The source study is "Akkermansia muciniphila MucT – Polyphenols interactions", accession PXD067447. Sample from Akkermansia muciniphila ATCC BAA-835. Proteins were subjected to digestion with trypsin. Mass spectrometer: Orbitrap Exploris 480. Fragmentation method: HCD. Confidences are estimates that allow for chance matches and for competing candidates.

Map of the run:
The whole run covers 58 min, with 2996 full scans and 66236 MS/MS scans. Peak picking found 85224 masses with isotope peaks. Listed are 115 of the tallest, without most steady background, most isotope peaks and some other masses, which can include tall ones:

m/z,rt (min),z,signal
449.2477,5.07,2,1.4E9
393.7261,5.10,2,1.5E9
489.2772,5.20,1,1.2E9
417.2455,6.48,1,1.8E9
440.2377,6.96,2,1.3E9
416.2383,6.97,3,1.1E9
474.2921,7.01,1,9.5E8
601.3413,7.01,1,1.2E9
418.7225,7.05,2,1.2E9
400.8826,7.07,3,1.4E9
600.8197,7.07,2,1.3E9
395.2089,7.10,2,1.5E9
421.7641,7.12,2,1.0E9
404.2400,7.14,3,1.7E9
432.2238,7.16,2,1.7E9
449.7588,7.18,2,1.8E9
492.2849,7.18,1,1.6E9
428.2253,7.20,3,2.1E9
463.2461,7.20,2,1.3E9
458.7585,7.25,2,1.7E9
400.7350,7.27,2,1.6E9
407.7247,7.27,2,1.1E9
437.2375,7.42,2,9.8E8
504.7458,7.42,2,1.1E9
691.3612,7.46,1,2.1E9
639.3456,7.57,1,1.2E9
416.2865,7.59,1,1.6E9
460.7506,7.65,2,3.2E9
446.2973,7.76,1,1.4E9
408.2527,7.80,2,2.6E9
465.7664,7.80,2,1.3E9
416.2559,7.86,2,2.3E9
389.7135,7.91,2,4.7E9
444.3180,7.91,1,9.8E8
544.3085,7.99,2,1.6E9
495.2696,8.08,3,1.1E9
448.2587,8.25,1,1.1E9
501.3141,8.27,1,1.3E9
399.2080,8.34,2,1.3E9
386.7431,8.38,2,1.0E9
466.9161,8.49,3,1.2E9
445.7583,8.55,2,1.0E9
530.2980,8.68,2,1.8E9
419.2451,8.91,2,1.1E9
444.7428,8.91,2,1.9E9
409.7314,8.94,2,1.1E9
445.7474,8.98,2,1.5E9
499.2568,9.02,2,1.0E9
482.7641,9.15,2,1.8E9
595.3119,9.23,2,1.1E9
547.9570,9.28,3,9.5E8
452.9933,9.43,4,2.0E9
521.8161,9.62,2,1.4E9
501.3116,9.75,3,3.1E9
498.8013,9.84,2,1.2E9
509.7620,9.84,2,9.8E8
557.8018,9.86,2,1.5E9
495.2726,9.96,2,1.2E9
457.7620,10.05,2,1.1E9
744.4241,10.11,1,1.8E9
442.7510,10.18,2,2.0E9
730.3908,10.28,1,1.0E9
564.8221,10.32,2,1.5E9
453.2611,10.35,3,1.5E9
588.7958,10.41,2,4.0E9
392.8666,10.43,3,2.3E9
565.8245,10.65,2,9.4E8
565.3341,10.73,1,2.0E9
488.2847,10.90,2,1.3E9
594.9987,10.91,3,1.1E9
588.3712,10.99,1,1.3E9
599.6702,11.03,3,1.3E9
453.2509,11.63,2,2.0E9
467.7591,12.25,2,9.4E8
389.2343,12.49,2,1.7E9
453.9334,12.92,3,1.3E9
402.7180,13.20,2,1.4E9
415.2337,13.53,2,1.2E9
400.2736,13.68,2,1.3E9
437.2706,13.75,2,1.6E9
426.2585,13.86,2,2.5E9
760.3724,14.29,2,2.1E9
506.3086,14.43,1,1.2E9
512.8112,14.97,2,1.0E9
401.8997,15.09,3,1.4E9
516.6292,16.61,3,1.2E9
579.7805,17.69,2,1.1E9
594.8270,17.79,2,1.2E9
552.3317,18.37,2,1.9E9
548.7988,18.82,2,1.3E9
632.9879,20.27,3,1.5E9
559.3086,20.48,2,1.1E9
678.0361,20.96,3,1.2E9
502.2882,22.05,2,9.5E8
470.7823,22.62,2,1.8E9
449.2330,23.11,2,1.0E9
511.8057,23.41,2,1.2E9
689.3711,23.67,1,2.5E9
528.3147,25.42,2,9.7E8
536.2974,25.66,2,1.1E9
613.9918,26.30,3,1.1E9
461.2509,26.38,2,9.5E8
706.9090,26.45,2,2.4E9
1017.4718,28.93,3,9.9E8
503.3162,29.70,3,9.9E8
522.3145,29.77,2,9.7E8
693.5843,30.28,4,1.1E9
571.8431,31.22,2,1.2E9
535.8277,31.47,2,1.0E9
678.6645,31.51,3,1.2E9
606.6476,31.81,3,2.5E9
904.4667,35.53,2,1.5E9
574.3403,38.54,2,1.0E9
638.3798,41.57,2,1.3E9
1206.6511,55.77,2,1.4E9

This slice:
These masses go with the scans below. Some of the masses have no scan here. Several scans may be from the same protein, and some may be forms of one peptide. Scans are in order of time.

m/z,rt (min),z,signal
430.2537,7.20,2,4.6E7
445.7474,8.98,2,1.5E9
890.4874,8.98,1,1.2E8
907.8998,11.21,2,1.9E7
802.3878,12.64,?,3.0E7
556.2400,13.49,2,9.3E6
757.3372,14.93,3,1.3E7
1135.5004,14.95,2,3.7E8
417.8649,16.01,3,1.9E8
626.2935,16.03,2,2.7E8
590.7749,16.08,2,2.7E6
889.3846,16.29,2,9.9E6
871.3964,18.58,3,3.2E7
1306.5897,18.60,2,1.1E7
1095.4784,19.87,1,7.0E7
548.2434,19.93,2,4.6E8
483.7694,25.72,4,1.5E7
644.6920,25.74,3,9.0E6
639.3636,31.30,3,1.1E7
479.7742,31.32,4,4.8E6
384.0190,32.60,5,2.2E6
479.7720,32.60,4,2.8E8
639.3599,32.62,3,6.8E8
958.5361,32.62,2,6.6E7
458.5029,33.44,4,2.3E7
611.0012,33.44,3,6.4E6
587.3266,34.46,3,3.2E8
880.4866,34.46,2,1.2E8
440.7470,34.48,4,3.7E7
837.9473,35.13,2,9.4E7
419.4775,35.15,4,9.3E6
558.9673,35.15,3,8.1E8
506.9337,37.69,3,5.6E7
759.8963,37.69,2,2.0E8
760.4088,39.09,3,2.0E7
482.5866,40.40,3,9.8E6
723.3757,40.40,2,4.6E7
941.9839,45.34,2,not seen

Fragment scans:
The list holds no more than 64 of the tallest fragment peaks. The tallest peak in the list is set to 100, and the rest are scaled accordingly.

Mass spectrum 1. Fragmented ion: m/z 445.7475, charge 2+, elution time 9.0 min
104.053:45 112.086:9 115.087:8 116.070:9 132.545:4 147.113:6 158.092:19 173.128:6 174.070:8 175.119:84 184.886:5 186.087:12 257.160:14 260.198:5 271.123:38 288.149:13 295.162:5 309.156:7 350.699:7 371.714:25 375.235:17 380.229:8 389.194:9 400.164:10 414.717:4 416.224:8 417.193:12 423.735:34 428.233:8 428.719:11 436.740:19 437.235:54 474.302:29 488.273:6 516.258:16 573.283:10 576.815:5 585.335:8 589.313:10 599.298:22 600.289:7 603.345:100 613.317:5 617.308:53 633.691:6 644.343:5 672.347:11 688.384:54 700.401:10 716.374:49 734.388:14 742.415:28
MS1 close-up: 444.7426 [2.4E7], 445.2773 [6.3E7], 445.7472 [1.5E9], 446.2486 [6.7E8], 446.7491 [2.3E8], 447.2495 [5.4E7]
Likeliest peptide: MREVTVR, 0.99
Source protein: Small ribosomal subunit protein bS21 (rpsU, B2UNE2)
Ion assignments: y1 (175.12), y3 (375.24), y4 (474.30), y5 (603.35), y6++ (380.23), b2 (288.15), b3 (417.19), b4 (516.26), b5 (617.31), b5++ (309.16), b6 (716.37), y1-NH3 (158.09), y2-NH3 (257.16), y5-H2O (585.34), y6-NH3 (742.42), y6-NH3++ (371.71), b2-NH3 (271.12), b3-NH3 (400.16), b5-H2O (599.30), a3 (389.19), a5 (589.31), a6 (688.38), precursor-H2O++ (436.74), precursor-NH3++ (437.24), M immonium (104.05), R-NH3 immonium (112.09)

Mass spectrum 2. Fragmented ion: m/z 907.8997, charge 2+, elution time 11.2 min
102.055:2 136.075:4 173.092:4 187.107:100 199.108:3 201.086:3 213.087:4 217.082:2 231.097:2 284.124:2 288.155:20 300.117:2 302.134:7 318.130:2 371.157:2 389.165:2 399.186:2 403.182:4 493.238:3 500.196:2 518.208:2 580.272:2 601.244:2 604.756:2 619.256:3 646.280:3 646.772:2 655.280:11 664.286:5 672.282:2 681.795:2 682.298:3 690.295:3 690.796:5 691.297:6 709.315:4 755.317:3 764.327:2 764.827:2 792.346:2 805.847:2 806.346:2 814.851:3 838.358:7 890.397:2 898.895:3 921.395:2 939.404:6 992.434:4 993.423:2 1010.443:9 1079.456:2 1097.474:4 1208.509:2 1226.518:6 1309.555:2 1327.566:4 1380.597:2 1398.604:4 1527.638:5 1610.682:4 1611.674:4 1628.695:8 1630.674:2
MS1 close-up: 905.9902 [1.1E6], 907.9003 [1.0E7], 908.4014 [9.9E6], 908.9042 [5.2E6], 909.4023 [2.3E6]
Likeliest peptide: YSNKSEETASETAETPA, 0.99
Source protein: Small ribosomal subunit protein bS21 (rpsU, B2UNE2)
Ion assignments: y2 (187.11), y3 (288.16), b4 (493.24), b5 (580.27), b6 (709.32), b7 (838.36), b8 (939.40), b9 (1010.44), b10 (1097.47), b11 (1226.52), b12 (1327.57), b12++ (664.29), b13 (1398.60), b14 (1527.64), b14++ (764.33), b15 (1628.70), b15++ (814.85), y4-H2O (399.19), b8-H2O (921.40), b9-H2O (992.43), b9-NH3 (993.42), b10-H2O (1079.46), b11-H2O (1208.51), b11-H2O++ (604.76), b12-H2O (1309.56), b12-H2O++ (655.28), b13-H2O (1380.60), b13-H2O++ (690.80), b14-H2O++ (755.32), b15-H2O (1610.68), b15-NH3 (1611.67), b15-H2O++ (805.85), precursor-H2O++ (898.90), int. TA (173.09), int. TP (199.11), int. AE (201.09), int. ET-H2O (213.09), int. SE (217.08), int. ET (231.10), int. ETA-H2O (284.12), int. SET-H2O (300.12), int. ETA (302.13), int. SET (318.13), int. ETAS (389.17), int. TAET (403.18), E immonium (102.06), Y immonium (136.08), b13-H2O++ iso1 (691.30), b14++ iso1 (764.83), b15-H2O++ iso1 (806.35)

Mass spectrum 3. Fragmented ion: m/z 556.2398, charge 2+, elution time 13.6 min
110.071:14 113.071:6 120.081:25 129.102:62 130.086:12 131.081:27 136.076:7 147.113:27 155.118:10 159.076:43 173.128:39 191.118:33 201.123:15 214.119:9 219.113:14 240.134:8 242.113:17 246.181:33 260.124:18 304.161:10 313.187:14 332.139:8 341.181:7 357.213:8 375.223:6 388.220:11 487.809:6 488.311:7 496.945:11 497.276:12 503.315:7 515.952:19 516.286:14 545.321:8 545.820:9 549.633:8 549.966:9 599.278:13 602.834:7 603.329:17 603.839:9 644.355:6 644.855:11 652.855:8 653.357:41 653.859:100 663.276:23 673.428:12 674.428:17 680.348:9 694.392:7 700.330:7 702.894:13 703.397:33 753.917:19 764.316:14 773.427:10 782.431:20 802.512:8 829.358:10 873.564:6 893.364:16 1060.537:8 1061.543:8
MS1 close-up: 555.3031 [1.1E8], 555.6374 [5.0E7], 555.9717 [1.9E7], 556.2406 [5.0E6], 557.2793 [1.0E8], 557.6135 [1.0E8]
Likeliest peptide: AFETPM(+15.99)DER, 0.90
Source protein: Small ribosomal subunit protein bS21 (rpsU, B2UNE2)
Ion assignments: y2 (304.16), y5 (663.28), y5++ (332.14), y6 (764.32), y7 (893.36), b2 (219.11), y5-CH4SO (599.28), a2 (191.12), F immonium (120.08)

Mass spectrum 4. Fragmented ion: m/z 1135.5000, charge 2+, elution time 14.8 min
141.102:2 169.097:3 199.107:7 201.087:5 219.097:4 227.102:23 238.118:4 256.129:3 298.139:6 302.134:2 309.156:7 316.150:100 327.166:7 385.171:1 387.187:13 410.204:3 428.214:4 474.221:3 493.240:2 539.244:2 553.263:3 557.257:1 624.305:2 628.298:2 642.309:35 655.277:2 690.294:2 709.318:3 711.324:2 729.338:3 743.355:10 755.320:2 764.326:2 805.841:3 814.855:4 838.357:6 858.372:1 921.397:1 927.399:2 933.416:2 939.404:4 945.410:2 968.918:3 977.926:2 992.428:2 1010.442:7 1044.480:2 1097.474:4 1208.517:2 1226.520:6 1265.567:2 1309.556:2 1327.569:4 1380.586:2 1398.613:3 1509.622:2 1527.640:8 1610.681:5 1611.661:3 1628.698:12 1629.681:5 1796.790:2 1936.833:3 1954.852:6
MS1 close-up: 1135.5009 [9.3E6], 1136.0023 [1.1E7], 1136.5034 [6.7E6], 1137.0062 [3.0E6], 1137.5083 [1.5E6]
Relative to scan 2, the neutral mass is about 455.20 Da heavier. The peaks in common include that scan's b10, b11, b12, b13, b14, b14++, b15 and b15++. Moved by the same mass: scan 2's y2 to 642.31 (y7 here), y3 to 743.36 (y8 here).
Likeliest peptide: YSNKSEETASETAETPASAPEA, 0.99
Source protein: Small ribosomal subunit protein bS21 (rpsU, B2UNE2)
Ion assignments: y2 (219.10), y3 (316.15), y4 (387.19), y5 (474.22), y7 (642.31), y8 (743.36), y11 (1044.48), b4 (493.24), b6 (709.32), b7 (838.36), b8 (939.40), b9 (1010.44), b10 (1097.47), b11 (1226.52), b12 (1327.57), b13 (1398.61), b14 (1527.64), b14++ (764.33), b15 (1628.70), b15++ (814.86), b17 (1796.79), b19 (1954.85), b19++ (977.93), y2-H2O (201.09), y3-H2O (298.14), y7-H2O (624.31), b8-H2O (921.40), b9-H2O (992.43), b11-H2O (1208.52), b12-H2O (1309.56), b12-H2O++ (655.28), b13-H2O (1380.59), b14-H2O (1509.62), b14-H2O++ (755.32), b15-H2O (1610.68), b15-NH3 (1611.66), b15-H2O++ (805.84), b18-H2O++ (933.42), b19-H2O (1936.83), b19-H2O++ (968.92), int. PA-CO (141.10), int. PA (169.10), int. TP (199.11), int. PE (227.10), int. PAS-H2O (238.12), int. PAS (256.13), int. ETA (302.13), int. PASA (327.17), int. SAPE (385.17), int. PASAPE (553.26)

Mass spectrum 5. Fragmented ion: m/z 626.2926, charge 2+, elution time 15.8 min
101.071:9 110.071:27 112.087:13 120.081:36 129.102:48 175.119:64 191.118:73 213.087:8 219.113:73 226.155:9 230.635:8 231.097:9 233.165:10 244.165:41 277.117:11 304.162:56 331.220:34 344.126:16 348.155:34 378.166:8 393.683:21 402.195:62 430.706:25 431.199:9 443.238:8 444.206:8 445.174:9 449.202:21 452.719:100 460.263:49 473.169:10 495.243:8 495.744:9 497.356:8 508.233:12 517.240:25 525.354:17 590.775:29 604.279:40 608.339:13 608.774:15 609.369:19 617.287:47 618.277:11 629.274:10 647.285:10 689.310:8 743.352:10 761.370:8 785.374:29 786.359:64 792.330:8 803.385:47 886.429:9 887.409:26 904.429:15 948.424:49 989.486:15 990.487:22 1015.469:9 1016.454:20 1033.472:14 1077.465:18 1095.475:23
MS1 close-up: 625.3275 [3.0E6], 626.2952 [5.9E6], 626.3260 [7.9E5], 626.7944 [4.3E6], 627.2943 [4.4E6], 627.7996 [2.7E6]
Against scan 3, this peptide measures about 140.11 Da heavier. Recurring here: that scan's b2. Moved by the same mass, divided by the ion's charge: that scan's y5 to 803.39 (y6 here), y5++ to 402.20 (y6++ here), y6 to 904.43 (y7 here), y7 to 1033.47 (y8 here).
Likeliest peptide: AFETPMDERR, 0.99
Source protein: Small ribosomal subunit protein bS21 (rpsU, B2UNE2)
Ion assignments: y1 (175.12), y2 (331.22), y3 (460.26), y6 (803.39), y6++ (402.20), y7 (904.43), y7++ (452.72), y8 (1033.47), y8++ (517.24), y9++ (590.78), b2 (219.11), b3 (348.16), b4 (449.20), b7 (792.33), b9 (1077.47), y3-NH3 (443.24), y5-NH3 (689.31), y6-H2O (785.37), y6-NH3 (786.36), y6-NH3++ (393.68), y7-H2O (886.43), y7-NH3 (887.41), y7-NH3++ (444.21), y8-H2O (1015.47), y8-NH3 (1016.45), y8-H2O++ (508.23), a2 (191.12), precursor-H2O++ (617.29), int. ET-H2O (213.09), int. ET (231.10), int. FE (277.12), int. PMD (344.13), int. FET (378.17), int. TPMD (445.17), int. PMDE (473.17), int. PMDER (629.27), R-NH3 immonium (112.09), F immonium (120.08)

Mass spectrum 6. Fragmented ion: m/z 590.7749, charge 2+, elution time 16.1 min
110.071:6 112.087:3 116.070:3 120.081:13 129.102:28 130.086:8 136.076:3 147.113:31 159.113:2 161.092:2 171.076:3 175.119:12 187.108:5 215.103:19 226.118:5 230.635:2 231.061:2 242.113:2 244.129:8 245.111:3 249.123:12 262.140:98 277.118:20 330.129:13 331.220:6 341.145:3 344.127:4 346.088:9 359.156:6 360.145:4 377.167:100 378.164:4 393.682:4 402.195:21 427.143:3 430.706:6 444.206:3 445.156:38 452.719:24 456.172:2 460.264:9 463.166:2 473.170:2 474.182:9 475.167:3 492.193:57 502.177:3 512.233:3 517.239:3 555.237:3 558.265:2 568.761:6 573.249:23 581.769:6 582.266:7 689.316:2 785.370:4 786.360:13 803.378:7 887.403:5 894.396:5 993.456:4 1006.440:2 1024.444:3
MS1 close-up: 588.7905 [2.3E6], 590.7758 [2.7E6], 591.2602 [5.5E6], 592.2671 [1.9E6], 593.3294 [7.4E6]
Relative to scan 5, the neutral mass is about 71.04 Da lighter. Shared peaks include that scan's y1, y2, y3, y6, y6++, y7++ and y8++. Moved by the same mass: that scan's b3 to 277.12 (b2 here), b4 to 378.16 (b3 here).
Likeliest peptide: FETPMDERR, 0.99
Source protein: Small ribosomal subunit protein bS21 (rpsU, B2UNE2)
Ion assignments: y1 (175.12), y2 (331.22), y3 (460.26), y6 (803.38), y6++ (402.20), y7++ (452.72), y8++ (517.24), b2 (277.12), b3 (378.16), y4-NH3 (558.27), y6-H2O (785.37), y6-NH3 (786.36), y6-NH3++ (393.68), y7-NH3 (887.40), y7-NH3++ (444.21), a2 (249.12), precursor-H2O++ (581.77), precursor-NH3++ (582.27), int. PMD (344.13), int. PMDE (473.17), R-NH3 immonium (112.09), F immonium (120.08)

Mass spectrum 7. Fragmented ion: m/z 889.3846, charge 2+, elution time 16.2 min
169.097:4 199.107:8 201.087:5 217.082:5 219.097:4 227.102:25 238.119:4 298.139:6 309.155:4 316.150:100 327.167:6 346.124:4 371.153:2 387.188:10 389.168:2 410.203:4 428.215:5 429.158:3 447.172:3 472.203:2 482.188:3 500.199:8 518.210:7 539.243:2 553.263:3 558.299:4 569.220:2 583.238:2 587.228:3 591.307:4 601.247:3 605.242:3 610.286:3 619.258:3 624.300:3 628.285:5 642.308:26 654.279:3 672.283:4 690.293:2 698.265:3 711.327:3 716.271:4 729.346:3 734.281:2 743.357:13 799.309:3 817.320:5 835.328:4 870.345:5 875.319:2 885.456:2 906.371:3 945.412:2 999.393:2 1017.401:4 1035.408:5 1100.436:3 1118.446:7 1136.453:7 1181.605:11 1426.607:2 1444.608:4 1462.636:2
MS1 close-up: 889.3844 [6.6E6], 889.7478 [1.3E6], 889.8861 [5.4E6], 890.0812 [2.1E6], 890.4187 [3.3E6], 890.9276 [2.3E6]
Against scan 4, this peptide measures about 492.23 Da lighter. The peaks in common include scan 4's y2, y3, y4, y7 and y8. Shifted by that mass: scan 4's b6 to 217.08 (b2 here), b7 to 346.12 (b3 here), b8 to 447.17 (b4 here), b9 to 518.21 (b5 here), b10 to 605.24 (b6 here).
Likeliest peptide: SEETASETAETPASAPEA, 0.99
Source protein: Small ribosomal subunit protein bS21 (rpsU, B2UNE2)
Ion assignments: y2 (219.10), y3 (316.15), y4 (387.19), y7 (642.31), y8 (743.36), b2 (217.08), b3 (346.12), b4 (447.17), b5 (518.21), b6 (605.24), b7 (734.28), b8 (835.33), b9 (906.37), b10 (1035.41), b11 (1136.45), y2-H2O (201.09), y3-H2O (298.14), y7-H2O (624.30), b4-H2O (429.16), b5-H2O (500.20), b6-H2O (587.23), b7-H2O (716.27), b8-H2O (817.32), b10-H2O (1017.40), b11-H2O (1118.45), b15-H2O (1444.61), int. PA (169.10), int. TP (199.11), int. PE (227.10), int. PASA (327.17), int. ETAS (389.17), int. PASAPE (553.26)

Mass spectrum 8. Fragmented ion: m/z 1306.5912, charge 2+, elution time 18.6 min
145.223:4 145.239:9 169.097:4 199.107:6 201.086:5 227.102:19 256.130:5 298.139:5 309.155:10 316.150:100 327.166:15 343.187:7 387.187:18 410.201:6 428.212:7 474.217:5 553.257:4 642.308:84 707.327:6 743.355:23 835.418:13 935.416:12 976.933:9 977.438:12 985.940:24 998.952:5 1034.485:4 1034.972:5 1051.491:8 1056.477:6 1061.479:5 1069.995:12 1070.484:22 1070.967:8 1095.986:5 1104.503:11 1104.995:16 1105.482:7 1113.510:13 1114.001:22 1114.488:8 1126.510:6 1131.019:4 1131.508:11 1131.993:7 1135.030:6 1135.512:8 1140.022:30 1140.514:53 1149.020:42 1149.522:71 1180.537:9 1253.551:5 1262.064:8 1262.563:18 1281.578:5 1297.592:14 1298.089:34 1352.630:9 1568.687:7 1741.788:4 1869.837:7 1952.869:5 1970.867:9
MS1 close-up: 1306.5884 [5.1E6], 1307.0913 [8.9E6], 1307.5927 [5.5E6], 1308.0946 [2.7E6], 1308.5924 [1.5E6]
Compared with scan 4, this peptide measures about 342.18 Da heavier. The peaks in common include scan 4's y3, y4, y5, y7 and y8. Moved by the same mass: that scan's b4 to 835.42 (b6 here), b6 to 1051.49 (b8 here), b7 to 1180.54 (b9 here), b8 to 1281.58 (b10 here), b9 to 1352.63 (b11 here).
Likeliest peptide: WRYSNKSEETASETAETPASAPEA, 0.99
Source protein: Small ribosomal subunit protein bS21 (rpsU, B2UNE2)
Ion assignments: y3 (316.15), y4 (387.19), y5 (474.22), y7 (642.31), y8 (743.36), y22++ (1135.51), b2 (343.19), b5 (707.33), b6 (835.42), b8 (1051.49), b9 (1180.54), b10 (1281.58), b11 (1352.63), b13 (1568.69), b16 (1869.84), b16++ (935.42), b17 (1970.87), b17++ (985.94), b19++ (1070.00), b20++ (1113.51), b21++ (1149.02), b23++ (1262.06), y2-H2O (201.09), y3-H2O (298.14), y22-H2O++ (1126.51), b17-H2O (1952.87), b17-H2O++ (976.93), b17-NH3++ (977.44), b19-NH3++ (1061.48), b20-H2O++ (1104.50), b20-NH3++ (1105.00), b21-H2O++ (1140.02), b21-NH3++ (1140.51), b23-NH3++ (1253.55), precursor-H2O++ (1297.59), precursor-NH3++ (1298.09), int. PA (169.10), int. TP (199.11), int. PE (227.10), int. PAS (256.13), int. PASA (327.17), int. PASAPE (553.26), b21++ iso1 (1149.52), b23++ iso1 (1262.56)

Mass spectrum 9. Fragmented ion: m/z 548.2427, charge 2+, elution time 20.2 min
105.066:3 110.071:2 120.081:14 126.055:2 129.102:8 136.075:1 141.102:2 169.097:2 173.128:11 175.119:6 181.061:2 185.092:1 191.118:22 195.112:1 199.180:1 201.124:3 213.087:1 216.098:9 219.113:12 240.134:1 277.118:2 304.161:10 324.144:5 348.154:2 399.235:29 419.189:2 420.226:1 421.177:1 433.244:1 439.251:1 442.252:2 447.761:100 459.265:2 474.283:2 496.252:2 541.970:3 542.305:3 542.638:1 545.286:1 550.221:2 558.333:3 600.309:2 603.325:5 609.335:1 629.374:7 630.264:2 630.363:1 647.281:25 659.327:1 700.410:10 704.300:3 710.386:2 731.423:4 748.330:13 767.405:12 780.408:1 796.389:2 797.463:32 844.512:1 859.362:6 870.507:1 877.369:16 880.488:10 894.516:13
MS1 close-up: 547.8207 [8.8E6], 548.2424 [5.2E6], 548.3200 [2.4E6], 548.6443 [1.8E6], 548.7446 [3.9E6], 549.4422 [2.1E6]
Compared with scan 3, this peptide measures about 15.99 Da lighter. Shared peaks include that scan's b2 and y2. Shifted by that mass, divided by the ion's charge: scan 3's y5 to 647.28, y5++ to 324.14, y6 to 748.33, y7 to 877.37.
Likeliest peptide: AFETPMDER, 0.99
Source protein: Small ribosomal subunit protein bS21 (rpsU, B2UNE2)
Ion assignments: y1 (175.12), y2 (304.16), y3 (419.19), y5 (647.28), y5++ (324.14), y6 (748.33), y7 (877.37), b2 (219.11), b3 (348.15), y7-H2O (859.36), a2 (191.12), F immonium (120.08)
Likely also present: SLPPAAVNGIR (2+, m/z 547.82): b2 (201.12), y4 (459.27), y5 (558.33), y6 (629.37), y7 (700.41), y8 (797.46), y9 (894.52)

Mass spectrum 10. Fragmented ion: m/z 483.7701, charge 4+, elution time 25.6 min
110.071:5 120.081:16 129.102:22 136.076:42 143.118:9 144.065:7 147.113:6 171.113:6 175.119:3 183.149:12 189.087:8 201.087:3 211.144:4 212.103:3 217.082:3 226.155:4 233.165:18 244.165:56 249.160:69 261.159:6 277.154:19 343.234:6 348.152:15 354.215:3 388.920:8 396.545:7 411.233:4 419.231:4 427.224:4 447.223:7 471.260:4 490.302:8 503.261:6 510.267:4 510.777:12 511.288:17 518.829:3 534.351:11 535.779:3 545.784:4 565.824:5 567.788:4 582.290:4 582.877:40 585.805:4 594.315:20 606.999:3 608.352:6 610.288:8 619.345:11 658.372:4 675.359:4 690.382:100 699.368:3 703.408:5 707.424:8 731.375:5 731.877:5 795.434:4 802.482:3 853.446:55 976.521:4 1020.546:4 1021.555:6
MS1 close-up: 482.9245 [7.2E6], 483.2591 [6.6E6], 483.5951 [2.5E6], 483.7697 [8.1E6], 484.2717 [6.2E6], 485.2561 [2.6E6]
Likeliest peptide: LKTKLDVEGILDEM(+15.99)RR, 0.90
Source protein: Small ribosomal subunit protein bS21 (rpsU, B2UNE2)
Ion assignments: y1 (175.12), y8++ (503.26), y9++ (567.79), y12++ (731.38), y13++ (795.43), y15+++ (607.00), b3 (343.23), y8-CH4SO++ (471.26), y12++ iso1 (731.88)

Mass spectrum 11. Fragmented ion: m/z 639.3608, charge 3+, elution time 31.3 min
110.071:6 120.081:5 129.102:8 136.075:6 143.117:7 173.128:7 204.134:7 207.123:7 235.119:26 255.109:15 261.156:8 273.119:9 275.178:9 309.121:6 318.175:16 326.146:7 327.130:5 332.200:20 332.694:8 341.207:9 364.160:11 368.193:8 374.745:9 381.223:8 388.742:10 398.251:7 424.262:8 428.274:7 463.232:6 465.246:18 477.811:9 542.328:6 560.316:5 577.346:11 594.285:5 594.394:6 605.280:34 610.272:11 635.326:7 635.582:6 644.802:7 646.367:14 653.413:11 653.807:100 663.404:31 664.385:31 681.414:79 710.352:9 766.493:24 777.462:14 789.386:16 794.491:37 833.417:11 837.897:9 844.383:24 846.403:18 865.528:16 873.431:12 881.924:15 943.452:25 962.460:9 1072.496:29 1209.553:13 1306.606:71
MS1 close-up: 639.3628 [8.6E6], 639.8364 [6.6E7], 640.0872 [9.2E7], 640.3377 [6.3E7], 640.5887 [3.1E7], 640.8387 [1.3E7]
Likeliest peptide: RLKTKLDVEGILDEMR, 0.60
Source protein: Small ribosomal subunit protein bS21 (rpsU, B2UNE2), if the peptide is right
Ion assignments: y7 (833.42), y8 (962.46), b7++ (428.27), b8++ (477.81), b9++ (542.33)
Likely also present: QLRPVSIANGTIPHEVYSEFGGGK (4+, m/z 639.84): y2 (204.13), y3 (261.16), y4 (318.18), b3 (398.25), y5 (465.25), y6 (594.29), b7 (794.49), y8 (844.38), b8 (865.53), y9 (943.45), y10 (1072.50), y11 (1209.55), y12 (1306.61)

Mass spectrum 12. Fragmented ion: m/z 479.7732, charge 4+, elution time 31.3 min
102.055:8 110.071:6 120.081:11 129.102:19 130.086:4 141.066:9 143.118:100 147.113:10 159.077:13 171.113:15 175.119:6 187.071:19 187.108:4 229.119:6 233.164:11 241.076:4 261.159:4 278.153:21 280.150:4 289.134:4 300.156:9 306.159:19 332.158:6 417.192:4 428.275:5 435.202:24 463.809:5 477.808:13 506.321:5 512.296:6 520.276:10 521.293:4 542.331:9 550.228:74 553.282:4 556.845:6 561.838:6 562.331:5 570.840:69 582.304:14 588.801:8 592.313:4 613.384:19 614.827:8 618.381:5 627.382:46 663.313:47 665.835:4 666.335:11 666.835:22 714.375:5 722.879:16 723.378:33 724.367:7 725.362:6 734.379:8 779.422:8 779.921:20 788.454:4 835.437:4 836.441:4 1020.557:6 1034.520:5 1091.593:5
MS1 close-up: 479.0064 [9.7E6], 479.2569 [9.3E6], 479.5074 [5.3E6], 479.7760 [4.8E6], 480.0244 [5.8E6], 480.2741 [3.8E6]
Likeliest peptide: RLKTKLDVEGILDEMR, 0.99
Source protein: Small ribosomal subunit protein bS21 (rpsU, B2UNE2)
Ion assignments: y1 (175.12), y2 (306.16), y3 (435.20), y4 (550.23), y5 (663.31), y5++ (332.16), b7++ (428.28), b8++ (477.81), b9++ (542.33), b10++ (570.84), b11++ (627.38), y2-NH3 (289.13), y3-H2O (417.19), b10-H2O++ (561.84), b10-NH3++ (562.33), b11-H2O++ (618.38), int. EGI (300.16), E immonium (102.06)

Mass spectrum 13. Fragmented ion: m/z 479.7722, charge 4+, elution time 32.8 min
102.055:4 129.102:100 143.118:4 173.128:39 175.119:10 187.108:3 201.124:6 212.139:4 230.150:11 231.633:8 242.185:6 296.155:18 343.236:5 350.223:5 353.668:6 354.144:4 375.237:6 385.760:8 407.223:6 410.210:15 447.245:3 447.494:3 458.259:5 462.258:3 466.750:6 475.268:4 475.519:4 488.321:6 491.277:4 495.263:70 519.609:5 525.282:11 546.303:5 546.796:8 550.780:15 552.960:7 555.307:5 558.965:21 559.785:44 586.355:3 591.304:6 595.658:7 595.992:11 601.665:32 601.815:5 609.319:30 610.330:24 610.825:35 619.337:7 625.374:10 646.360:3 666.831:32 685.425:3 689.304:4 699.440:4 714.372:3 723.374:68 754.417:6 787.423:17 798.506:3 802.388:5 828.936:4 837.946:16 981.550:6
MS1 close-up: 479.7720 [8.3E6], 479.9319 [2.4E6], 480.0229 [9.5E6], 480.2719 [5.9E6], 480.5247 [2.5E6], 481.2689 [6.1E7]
Against scan 10, the neutral mass is about 15.99 Da lighter. The peaks in common include scan 10's b3 and y1. Shifted by that mass, divided by the ion's charge: scan 10's y8++ to 495.26, y9++ to 559.79, y12++ to 723.37, y13++ to 787.42, y15+++ to 601.67.
Likeliest peptide: LKTKLDVEGILDEMRR, 0.99
Source protein: Small ribosomal subunit protein bS21 (rpsU, B2UNE2)
Ion assignments: y1 (175.12), y3 (462.26), y3++ (231.63), y4 (591.30), y4++ (296.16), y5++ (353.67), y6++ (410.21), y7++ (466.75), y8++ (495.26), y9++ (559.79), y10++ (609.32), y11++ (666.83), y12++ (723.37), y13++ (787.42), y13+++ (525.28), y14++ (837.95), y14+++ (558.97), y15+++ (601.67), b2 (242.19), b3 (343.24), b6 (699.44), b6++ (350.22), b7 (798.51), y5-NH3 (689.30), y6-NH3 (802.39), y9-H2O++ (550.78), y12-H2O++ (714.37), y14-H2O++ (828.94), precursor-H2O++++ (475.27), precursor-NH3++++ (475.52), int. KT-H2O (212.14), int. KT (230.15), int. TKLD (458.26), E immonium (102.06)
Likely also present: SIQQNLEHILSR (3+, m/z 479.93): b2 (201.12), y3 (375.24), y4 (488.32), y5 (625.37), y6 (754.42), y8 (981.55)

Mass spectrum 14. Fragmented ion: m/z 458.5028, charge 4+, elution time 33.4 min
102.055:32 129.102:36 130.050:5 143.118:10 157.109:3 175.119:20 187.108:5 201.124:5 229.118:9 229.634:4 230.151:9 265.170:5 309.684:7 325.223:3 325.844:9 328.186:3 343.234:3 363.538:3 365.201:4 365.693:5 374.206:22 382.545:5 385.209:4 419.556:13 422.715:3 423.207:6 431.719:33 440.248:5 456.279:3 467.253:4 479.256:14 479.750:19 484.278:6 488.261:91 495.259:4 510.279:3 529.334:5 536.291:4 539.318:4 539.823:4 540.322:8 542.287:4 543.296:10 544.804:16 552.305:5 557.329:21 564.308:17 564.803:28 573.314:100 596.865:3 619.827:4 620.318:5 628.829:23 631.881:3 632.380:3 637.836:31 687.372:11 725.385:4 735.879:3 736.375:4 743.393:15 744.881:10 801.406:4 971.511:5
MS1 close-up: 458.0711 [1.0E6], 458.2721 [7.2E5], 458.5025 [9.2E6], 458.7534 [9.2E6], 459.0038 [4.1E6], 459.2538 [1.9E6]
Likeliest peptide: TKLDVEGILDEMRRR, 0.99
Source protein: Small ribosomal subunit protein bS21 (rpsU, B2UNE2)
Ion assignments: y1 (175.12), y4++ (309.68), y5++ (374.21), y6++ (431.72), y7++ (488.26), y7+++ (325.84), y8++ (544.80), y8+++ (363.54), y9++ (573.31), y9+++ (382.55), y10++ (637.84), y11++ (687.37), y12++ (744.88), b2 (230.15), b3 (343.23), b4++ (229.63), b5 (557.33), b7 (743.39), y1-H2O (157.11), y5-H2O++ (365.20), y5-NH3++ (365.69), y6-H2O++ (422.72), y6-NH3++ (423.21), y7-H2O++ (479.26), y7-NH3++ (479.75), y8-NH3++ (536.29), y9-H2O++ (564.31), y9-NH3++ (564.80), y10-H2O++ (628.83), y12-H2O++ (735.88), y12-NH3++ (736.38), b3-H2O (325.22), b4-H2O (440.25), b5-H2O (539.32), b7-H2O (725.39), a5 (529.33), int. LD-CO (201.12), int. LD (229.12), int. LDV (328.19), int. KLDV (456.28), E immonium (102.06)

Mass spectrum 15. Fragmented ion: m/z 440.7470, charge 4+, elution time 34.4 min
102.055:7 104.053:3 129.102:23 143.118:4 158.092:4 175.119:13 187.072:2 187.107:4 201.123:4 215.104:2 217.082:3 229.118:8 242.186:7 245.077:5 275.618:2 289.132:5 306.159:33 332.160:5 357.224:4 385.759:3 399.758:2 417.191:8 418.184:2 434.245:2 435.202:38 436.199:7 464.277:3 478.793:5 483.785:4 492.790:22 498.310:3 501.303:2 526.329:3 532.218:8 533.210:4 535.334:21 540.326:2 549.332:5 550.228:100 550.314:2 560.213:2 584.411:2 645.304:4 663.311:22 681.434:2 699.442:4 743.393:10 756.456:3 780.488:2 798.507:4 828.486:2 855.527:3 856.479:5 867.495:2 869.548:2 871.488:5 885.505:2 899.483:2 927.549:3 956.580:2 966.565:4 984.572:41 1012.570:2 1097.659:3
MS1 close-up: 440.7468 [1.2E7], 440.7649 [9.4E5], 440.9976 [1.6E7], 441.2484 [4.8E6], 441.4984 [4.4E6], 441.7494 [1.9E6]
Against scan 13, this peptide measures about 156.10 Da lighter. Recurring here: that scan's b2, b6, b7 and y1. Moved by the same mass, divided by the ion's charge: that scan's y3 to 306.16 (y2 here), y4 to 435.20 (y3 here), y5++ to 275.62 (y4++ here), y6++ to 332.16 (y5++ here).
Likeliest peptide: LKTKLDVEGILDEMR, 0.95
Source protein: Small ribosomal subunit protein bS21 (rpsU, B2UNE2)
Ion assignments: y1 (175.12), y2 (306.16), y3 (435.20), y4 (550.23), y4++ (275.62), y5 (663.31), y5++ (332.16), b2 (242.19), b5 (584.41), b6 (699.44), b7 (798.51), b7++ (399.76), b8 (927.55), b8++ (464.28), b9 (984.57), b9++ (492.79), b10 (1097.66), b10++ (549.33), y1-NH3 (158.09), y2-NH3 (289.13), y3-H2O (417.19), y4-H2O (532.22), y5-H2O (645.30), b6-H2O (681.43), b9-H2O (966.57), b9-H2O++ (483.79), b10-H2O++ (540.33), a9 (956.58), int. EG (187.07), int. DV-CO (187.11), int. LD-CO (201.12), int. DV (215.10), int. DE-CO (217.08), int. LD (229.12), int. DE (245.08), E immonium (102.06), M immonium (104.05)

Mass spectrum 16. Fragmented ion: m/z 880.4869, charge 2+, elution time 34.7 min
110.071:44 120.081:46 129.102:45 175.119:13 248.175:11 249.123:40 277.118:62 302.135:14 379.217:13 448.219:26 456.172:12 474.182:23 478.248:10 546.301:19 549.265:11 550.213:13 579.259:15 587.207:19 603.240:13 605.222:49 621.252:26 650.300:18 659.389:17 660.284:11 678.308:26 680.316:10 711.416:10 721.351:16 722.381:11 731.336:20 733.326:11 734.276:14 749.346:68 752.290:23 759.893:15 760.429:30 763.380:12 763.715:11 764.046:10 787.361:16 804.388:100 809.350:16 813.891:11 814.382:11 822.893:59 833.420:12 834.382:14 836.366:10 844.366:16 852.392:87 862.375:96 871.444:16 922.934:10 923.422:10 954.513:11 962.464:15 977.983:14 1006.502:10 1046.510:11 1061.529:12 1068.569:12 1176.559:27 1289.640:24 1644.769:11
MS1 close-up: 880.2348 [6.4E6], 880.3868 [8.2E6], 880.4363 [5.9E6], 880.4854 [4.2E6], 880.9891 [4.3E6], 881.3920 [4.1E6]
Likeliest peptide: LKTKLDVEGILDEMR, 0.90
Source protein: Small ribosomal subunit protein bS21 (rpsU, B2UNE2)
Ion assignments: y1 (175.12), y7 (833.42), y8 (962.46), y9 (1061.53), y10 (1176.56), y11 (1289.64), y13++ (759.89)

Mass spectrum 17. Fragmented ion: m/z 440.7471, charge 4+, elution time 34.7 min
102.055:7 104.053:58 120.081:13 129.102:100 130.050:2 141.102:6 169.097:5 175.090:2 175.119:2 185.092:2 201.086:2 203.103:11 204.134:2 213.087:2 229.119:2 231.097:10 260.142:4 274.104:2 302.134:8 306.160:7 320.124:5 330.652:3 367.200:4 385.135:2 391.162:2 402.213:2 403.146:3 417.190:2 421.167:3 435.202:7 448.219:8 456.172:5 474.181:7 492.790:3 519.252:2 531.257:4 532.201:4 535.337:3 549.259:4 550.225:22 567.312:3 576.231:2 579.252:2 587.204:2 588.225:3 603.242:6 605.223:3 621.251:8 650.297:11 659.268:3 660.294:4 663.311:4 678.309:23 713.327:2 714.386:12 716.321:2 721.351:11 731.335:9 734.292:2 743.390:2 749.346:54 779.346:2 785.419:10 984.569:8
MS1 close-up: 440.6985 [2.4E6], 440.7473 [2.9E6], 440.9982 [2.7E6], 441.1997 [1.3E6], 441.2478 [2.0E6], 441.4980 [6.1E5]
The same precursor as scan 15 and at about the same time. The peaks in common include scan 15's b9, b9++, y1, y2, y3, y4 and y5.
Likeliest peptide: LKTKLDVEGILDEMR, 0.90
Source protein: Small ribosomal subunit protein bS21 (rpsU, B2UNE2)
Ion assignments: y1 (175.12), y2 (306.16), y3 (435.20), y4 (550.23), y5 (663.31), b9 (984.57), b9++ (492.79), y3-H2O (417.19), E immonium (102.06), M immonium (104.05)

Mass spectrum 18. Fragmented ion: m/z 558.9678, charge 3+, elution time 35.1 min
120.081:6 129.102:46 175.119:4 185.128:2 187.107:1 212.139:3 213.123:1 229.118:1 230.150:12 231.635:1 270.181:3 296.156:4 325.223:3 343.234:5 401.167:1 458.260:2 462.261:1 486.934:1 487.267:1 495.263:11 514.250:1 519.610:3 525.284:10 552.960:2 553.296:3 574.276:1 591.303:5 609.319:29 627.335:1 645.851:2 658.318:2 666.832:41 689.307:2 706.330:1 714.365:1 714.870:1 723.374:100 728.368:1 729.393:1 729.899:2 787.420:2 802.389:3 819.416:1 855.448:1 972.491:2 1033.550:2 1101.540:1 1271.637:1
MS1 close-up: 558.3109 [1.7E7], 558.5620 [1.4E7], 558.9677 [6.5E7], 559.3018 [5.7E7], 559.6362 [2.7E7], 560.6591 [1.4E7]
Against scan 14, this peptide measures about 156.10 Da lighter. Recurring here: scan 14's b2, b3 and y1. Moved by the same mass, divided by the ion's charge: scan 14's y4++ to 231.64 (y3++ here), y5++ to 296.16 (y4++ here), y9++ to 495.26 (y8++ here), y11++ to 609.32 (y10++ here), y12++ to 666.83 (y11++ here).
Likeliest peptide: TKLDVEGILDEMRR, 0.99
Source protein: Small ribosomal subunit protein bS21 (rpsU, B2UNE2)
Ion assignments: y1 (175.12), y3 (462.26), y3++ (231.64), y4 (591.30), y4++ (296.16), y5 (706.33), y6 (819.42), y8++ (495.26), y10++ (609.32), y11++ (666.83), y12++ (723.37), y13++ (787.42), y13+++ (525.28), b2 (230.15), b3 (343.23), b4 (458.26), y4-NH3 (574.28), y5-NH3 (689.31), y6-NH3 (802.39), y8-NH3 (972.49), y9-NH3 (1101.54), y11-NH3++ (658.32), y12-H2O++ (714.37), b2-H2O (212.14), b2-NH3 (213.12), b3-H2O (325.22), precursor-H2O+++ (552.96), precursor-NH3+++ (553.30), int. LD (229.12), int. DVEG (401.17), y12-H2O++ iso1 (714.87)

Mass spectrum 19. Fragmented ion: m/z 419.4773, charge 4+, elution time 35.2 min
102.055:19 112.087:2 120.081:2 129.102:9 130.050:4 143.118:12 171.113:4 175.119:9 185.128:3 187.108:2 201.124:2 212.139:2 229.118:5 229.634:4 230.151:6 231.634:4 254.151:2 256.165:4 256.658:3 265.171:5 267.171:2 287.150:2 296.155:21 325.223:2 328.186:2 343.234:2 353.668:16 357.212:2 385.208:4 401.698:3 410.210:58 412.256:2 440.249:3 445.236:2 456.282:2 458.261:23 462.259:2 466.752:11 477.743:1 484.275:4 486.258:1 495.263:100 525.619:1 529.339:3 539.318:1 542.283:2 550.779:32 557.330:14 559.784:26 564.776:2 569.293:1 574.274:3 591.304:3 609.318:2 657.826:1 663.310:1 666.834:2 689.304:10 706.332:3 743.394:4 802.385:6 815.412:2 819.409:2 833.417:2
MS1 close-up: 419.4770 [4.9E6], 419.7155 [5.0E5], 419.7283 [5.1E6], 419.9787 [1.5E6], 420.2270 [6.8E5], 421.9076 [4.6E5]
Same neutral mass as scan 18, at another charge and at about the same time. Shared peaks include that scan's y3++, y4, y4++, y5, y6, y8++, y10++ and y11++.
Likeliest peptide: TKLDVEGILDEMRR, 0.99
Source protein: Small ribosomal subunit protein bS21 (rpsU, B2UNE2)
Ion assignments: y1 (175.12), y3 (462.26), y3++ (231.63), y4 (591.30), y4++ (296.16), y5 (706.33), y5++ (353.67), y6 (819.41), y6++ (410.21), y7++ (466.75), y8++ (495.26), y9++ (559.78), y10++ (609.32), y11++ (666.83), b2 (230.15), b3 (343.23), b4 (458.26), b4++ (229.63), b5 (557.33), b7 (743.39), y3-NH3 (445.24), y4-NH3 (574.27), y4-H2O++ (287.15), y5-NH3 (689.30), y6-NH3 (802.39), y6-NH3++ (401.70), y8-H2O++ (486.26), y9-H2O++ (550.78), y11-H2O++ (657.83), b2-H2O (212.14), b3-H2O (325.22), b4-H2O (440.25), b5-H2O (539.32), int. GI-CO (143.12), int. GI (171.11), int. LD-CO (201.12), int. LD (229.12), int. LDV (328.19), int. KLD (357.21), int. KLDV (456.28), E immonium (102.06), R-NH3 immonium (112.09)

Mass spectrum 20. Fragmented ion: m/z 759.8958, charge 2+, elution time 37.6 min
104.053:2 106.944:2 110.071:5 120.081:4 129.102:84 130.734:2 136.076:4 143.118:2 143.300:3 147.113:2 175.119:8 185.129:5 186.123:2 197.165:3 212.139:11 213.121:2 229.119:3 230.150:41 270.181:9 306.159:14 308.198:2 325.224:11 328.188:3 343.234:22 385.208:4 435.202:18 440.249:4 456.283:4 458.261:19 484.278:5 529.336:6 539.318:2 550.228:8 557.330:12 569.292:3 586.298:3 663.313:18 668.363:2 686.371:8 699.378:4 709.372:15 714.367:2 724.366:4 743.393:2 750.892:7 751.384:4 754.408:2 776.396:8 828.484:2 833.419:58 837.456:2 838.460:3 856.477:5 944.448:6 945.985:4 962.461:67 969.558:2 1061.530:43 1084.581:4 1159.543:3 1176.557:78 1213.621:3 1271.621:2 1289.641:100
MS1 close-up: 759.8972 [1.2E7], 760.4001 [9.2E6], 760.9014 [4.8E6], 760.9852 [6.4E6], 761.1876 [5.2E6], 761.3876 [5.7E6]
Relative to scan 19, this peptide measures about 156.10 Da lighter. Shared peaks include that scan's b2, b3, b4, b5, b7 and y1. Shifted by that mass: that scan's y3 to 306.16 (y2 here), y4 to 435.20 (y3 here), y5 to 550.23 (y4 here), y6 to 663.31 (y5 here).
Likeliest peptide: TKLDVEGILDEMR, 0.99
Source protein: Small ribosomal subunit protein bS21 (rpsU, B2UNE2)
Ion assignments: y1 (175.12), y2 (306.16), y3 (435.20), y4 (550.23), y5 (663.31), y6 (776.40), y7 (833.42), y8 (962.46), y9 (1061.53), y10 (1176.56), y11 (1289.64), y12++ (709.37), b2 (230.15), b3 (343.23), b4 (458.26), b5 (557.33), b6 (686.37), b7 (743.39), b8 (856.48), b9 (969.56), b10 (1084.58), b11 (1213.62), y8-H2O (944.45), y11-H2O (1271.62), b2-H2O (212.14), b2-NH3 (213.12), b3-H2O (325.22), b4-H2O (440.25), b5-H2O (539.32), b6-H2O (668.36), b8-H2O (838.46), a5 (529.34), a8 (828.48), precursor-H2O++ (750.89), precursor-NH3++ (751.38), int. LD (229.12), int. LDV (328.19), int. KLDV (456.28), M immonium (104.05)

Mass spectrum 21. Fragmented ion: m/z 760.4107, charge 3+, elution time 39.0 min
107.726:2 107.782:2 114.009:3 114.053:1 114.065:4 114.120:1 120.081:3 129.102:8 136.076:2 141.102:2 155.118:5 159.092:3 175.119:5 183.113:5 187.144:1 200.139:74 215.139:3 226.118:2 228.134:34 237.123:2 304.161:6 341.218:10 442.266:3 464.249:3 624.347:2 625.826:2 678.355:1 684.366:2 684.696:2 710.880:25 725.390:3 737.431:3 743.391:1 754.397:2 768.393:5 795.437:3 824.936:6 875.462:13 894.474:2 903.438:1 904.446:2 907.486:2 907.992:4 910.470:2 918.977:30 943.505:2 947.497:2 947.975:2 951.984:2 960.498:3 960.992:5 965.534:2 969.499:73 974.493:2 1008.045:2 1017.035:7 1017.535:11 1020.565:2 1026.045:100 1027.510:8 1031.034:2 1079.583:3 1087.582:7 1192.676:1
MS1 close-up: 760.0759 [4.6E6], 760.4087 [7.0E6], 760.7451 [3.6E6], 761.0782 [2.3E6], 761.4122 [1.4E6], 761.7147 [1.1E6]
Likeliest peptide: no confident match

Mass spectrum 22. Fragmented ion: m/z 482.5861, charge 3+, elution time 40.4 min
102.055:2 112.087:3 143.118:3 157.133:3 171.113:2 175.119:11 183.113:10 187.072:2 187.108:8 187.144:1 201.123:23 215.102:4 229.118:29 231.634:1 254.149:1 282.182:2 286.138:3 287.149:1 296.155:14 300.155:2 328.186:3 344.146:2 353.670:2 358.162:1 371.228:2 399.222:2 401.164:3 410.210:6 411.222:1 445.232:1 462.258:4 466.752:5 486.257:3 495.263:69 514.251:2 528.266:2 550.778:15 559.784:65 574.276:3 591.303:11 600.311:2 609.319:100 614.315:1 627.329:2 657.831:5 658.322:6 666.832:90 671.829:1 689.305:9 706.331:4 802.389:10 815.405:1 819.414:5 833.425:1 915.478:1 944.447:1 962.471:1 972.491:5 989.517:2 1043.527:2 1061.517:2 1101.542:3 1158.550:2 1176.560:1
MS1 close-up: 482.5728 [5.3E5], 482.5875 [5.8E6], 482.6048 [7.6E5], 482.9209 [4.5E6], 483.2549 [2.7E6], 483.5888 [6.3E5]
Relative to scan 19, this peptide measures about 229.14 Da lighter. Recurring here: scan 19's y5++, y6, y6++, y7++, y8++, y9++, y10++ and y11++. Moved by the same mass: scan 19's b4 to 229.12 (b2 here), b5 to 328.19 (b3 here), b7 to 514.25 (b5 here).
Likeliest peptide: LDVEGILDEMRR, 0.99
Source protein: Small ribosomal subunit protein bS21 (rpsU, B2UNE2)
Ion assignments: y1 (175.12), y3 (462.26), y3++ (231.63), y4 (591.30), y4++ (296.16), y5 (706.33), y5++ (353.67), y6 (819.41), y6++ (410.21), y7++ (466.75), y8 (989.52), y8++ (495.26), y9++ (559.78), y10++ (609.32), y11++ (666.83), b2 (229.12), b3 (328.19), b5 (514.25), b6 (627.33), y3-NH3 (445.23), y4-NH3 (574.28), y4-H2O++ (287.15), y5-NH3 (689.31), y6-NH3 (802.39), y7-NH3 (915.48), y8-NH3 (972.49), y8-H2O++ (486.26), y9-NH3 (1101.54), y9-H2O++ (550.78), y10-H2O++ (600.31), y11-H2O++ (657.83), y11-NH3++ (658.32), a2 (201.12), int. GI-CO (143.12), int. GI (171.11), int. EG (187.07), int. DV-CO (187.11), int. DV (215.10), int. VEG (286.14), int. EGI (300.16), int. DVE (344.15), int. LDE (358.16), int. VEGI (399.22), int. DVEG (401.16), E immonium (102.06), R-NH3 immonium (112.09)

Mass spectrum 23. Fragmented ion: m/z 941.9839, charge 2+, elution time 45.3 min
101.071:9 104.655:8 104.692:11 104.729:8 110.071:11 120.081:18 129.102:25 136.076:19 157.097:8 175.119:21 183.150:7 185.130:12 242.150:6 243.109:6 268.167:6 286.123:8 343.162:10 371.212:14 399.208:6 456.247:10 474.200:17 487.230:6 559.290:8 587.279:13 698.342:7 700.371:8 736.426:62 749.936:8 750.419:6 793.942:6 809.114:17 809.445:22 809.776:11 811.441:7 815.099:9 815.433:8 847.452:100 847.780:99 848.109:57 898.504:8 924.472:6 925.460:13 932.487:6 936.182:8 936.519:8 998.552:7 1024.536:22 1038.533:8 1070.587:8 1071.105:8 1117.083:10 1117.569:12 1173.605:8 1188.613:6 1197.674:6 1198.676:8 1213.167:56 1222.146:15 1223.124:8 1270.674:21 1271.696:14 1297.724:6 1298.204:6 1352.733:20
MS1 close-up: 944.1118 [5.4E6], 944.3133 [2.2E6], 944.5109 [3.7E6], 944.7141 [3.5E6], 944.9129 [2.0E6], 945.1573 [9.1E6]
Likeliest peptide: no peptide assigned

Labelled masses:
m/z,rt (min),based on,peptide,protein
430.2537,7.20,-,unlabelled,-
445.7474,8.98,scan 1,MREVTVR,rpsU
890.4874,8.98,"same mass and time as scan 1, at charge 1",MREVTVR,rpsU
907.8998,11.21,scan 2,YSNKSEETASETAETPA,rpsU
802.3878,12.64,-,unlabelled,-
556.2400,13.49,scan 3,AFETPM(+15.99)DER,rpsU
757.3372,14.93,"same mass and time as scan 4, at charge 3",YSNKSEETASETAETPASAPEA,rpsU
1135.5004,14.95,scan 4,YSNKSEETASETAETPASAPEA,rpsU
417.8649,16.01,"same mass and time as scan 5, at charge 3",AFETPMDERR,rpsU
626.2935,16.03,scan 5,AFETPMDERR,rpsU
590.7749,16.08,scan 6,FETPMDERR,rpsU
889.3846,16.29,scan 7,SEETASETAETPASAPEA,rpsU
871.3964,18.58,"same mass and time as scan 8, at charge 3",WRYSNKSEETASETAETPASAPEA,rpsU
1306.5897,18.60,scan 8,WRYSNKSEETASETAETPASAPEA,rpsU
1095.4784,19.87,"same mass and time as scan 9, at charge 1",AFETPMDER,rpsU
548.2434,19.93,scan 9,AFETPMDER,rpsU
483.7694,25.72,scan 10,LKTKLDVEGILDEM(+15.99)RR,rpsU
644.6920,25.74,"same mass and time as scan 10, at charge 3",LKTKLDVEGILDEM(+15.99)RR,rpsU
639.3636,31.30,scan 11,RLKTKLDVEGILDEMR (uncertain),"rpsU, if the peptide is right"
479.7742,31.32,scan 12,RLKTKLDVEGILDEMR,rpsU
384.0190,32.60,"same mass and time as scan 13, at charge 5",LKTKLDVEGILDEMRR,rpsU
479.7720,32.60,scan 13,LKTKLDVEGILDEMRR,rpsU
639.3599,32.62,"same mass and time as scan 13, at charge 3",LKTKLDVEGILDEMRR,rpsU
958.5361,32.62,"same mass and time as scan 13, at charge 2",LKTKLDVEGILDEMRR,rpsU
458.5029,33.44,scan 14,TKLDVEGILDEMRRR,rpsU
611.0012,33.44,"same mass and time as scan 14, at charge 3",TKLDVEGILDEMRRR,rpsU
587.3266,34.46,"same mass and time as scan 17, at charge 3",LKTKLDVEGILDEMR,rpsU
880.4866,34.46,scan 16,LKTKLDVEGILDEMR,rpsU
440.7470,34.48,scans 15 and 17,LKTKLDVEGILDEMR,rpsU
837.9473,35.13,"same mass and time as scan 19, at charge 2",TKLDVEGILDEMRR,rpsU
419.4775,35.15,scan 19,TKLDVEGILDEMRR,rpsU
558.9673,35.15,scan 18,TKLDVEGILDEMRR,rpsU
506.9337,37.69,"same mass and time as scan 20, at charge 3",TKLDVEGILDEMR,rpsU
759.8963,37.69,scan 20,TKLDVEGILDEMR,rpsU
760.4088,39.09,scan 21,unlabelled,-
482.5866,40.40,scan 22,LDVEGILDEMRR,rpsU
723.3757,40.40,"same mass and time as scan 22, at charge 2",LDVEGILDEMRR,rpsU
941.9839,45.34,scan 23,unlabelled,-

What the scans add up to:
- Scans 1, 2, 3, 4, 5, 6, 7, 8, 9, 10, 12, 13, 14, 15, 16, 17, 18, 19, 20 and 22: 15 peptides of Small ribosomal subunit protein bS21 (rpsU, B2UNE2). These scans cover residues 1-7, 18-35, 37-46 and 60-83 of its 83 residues. Scan 11 may belong here too.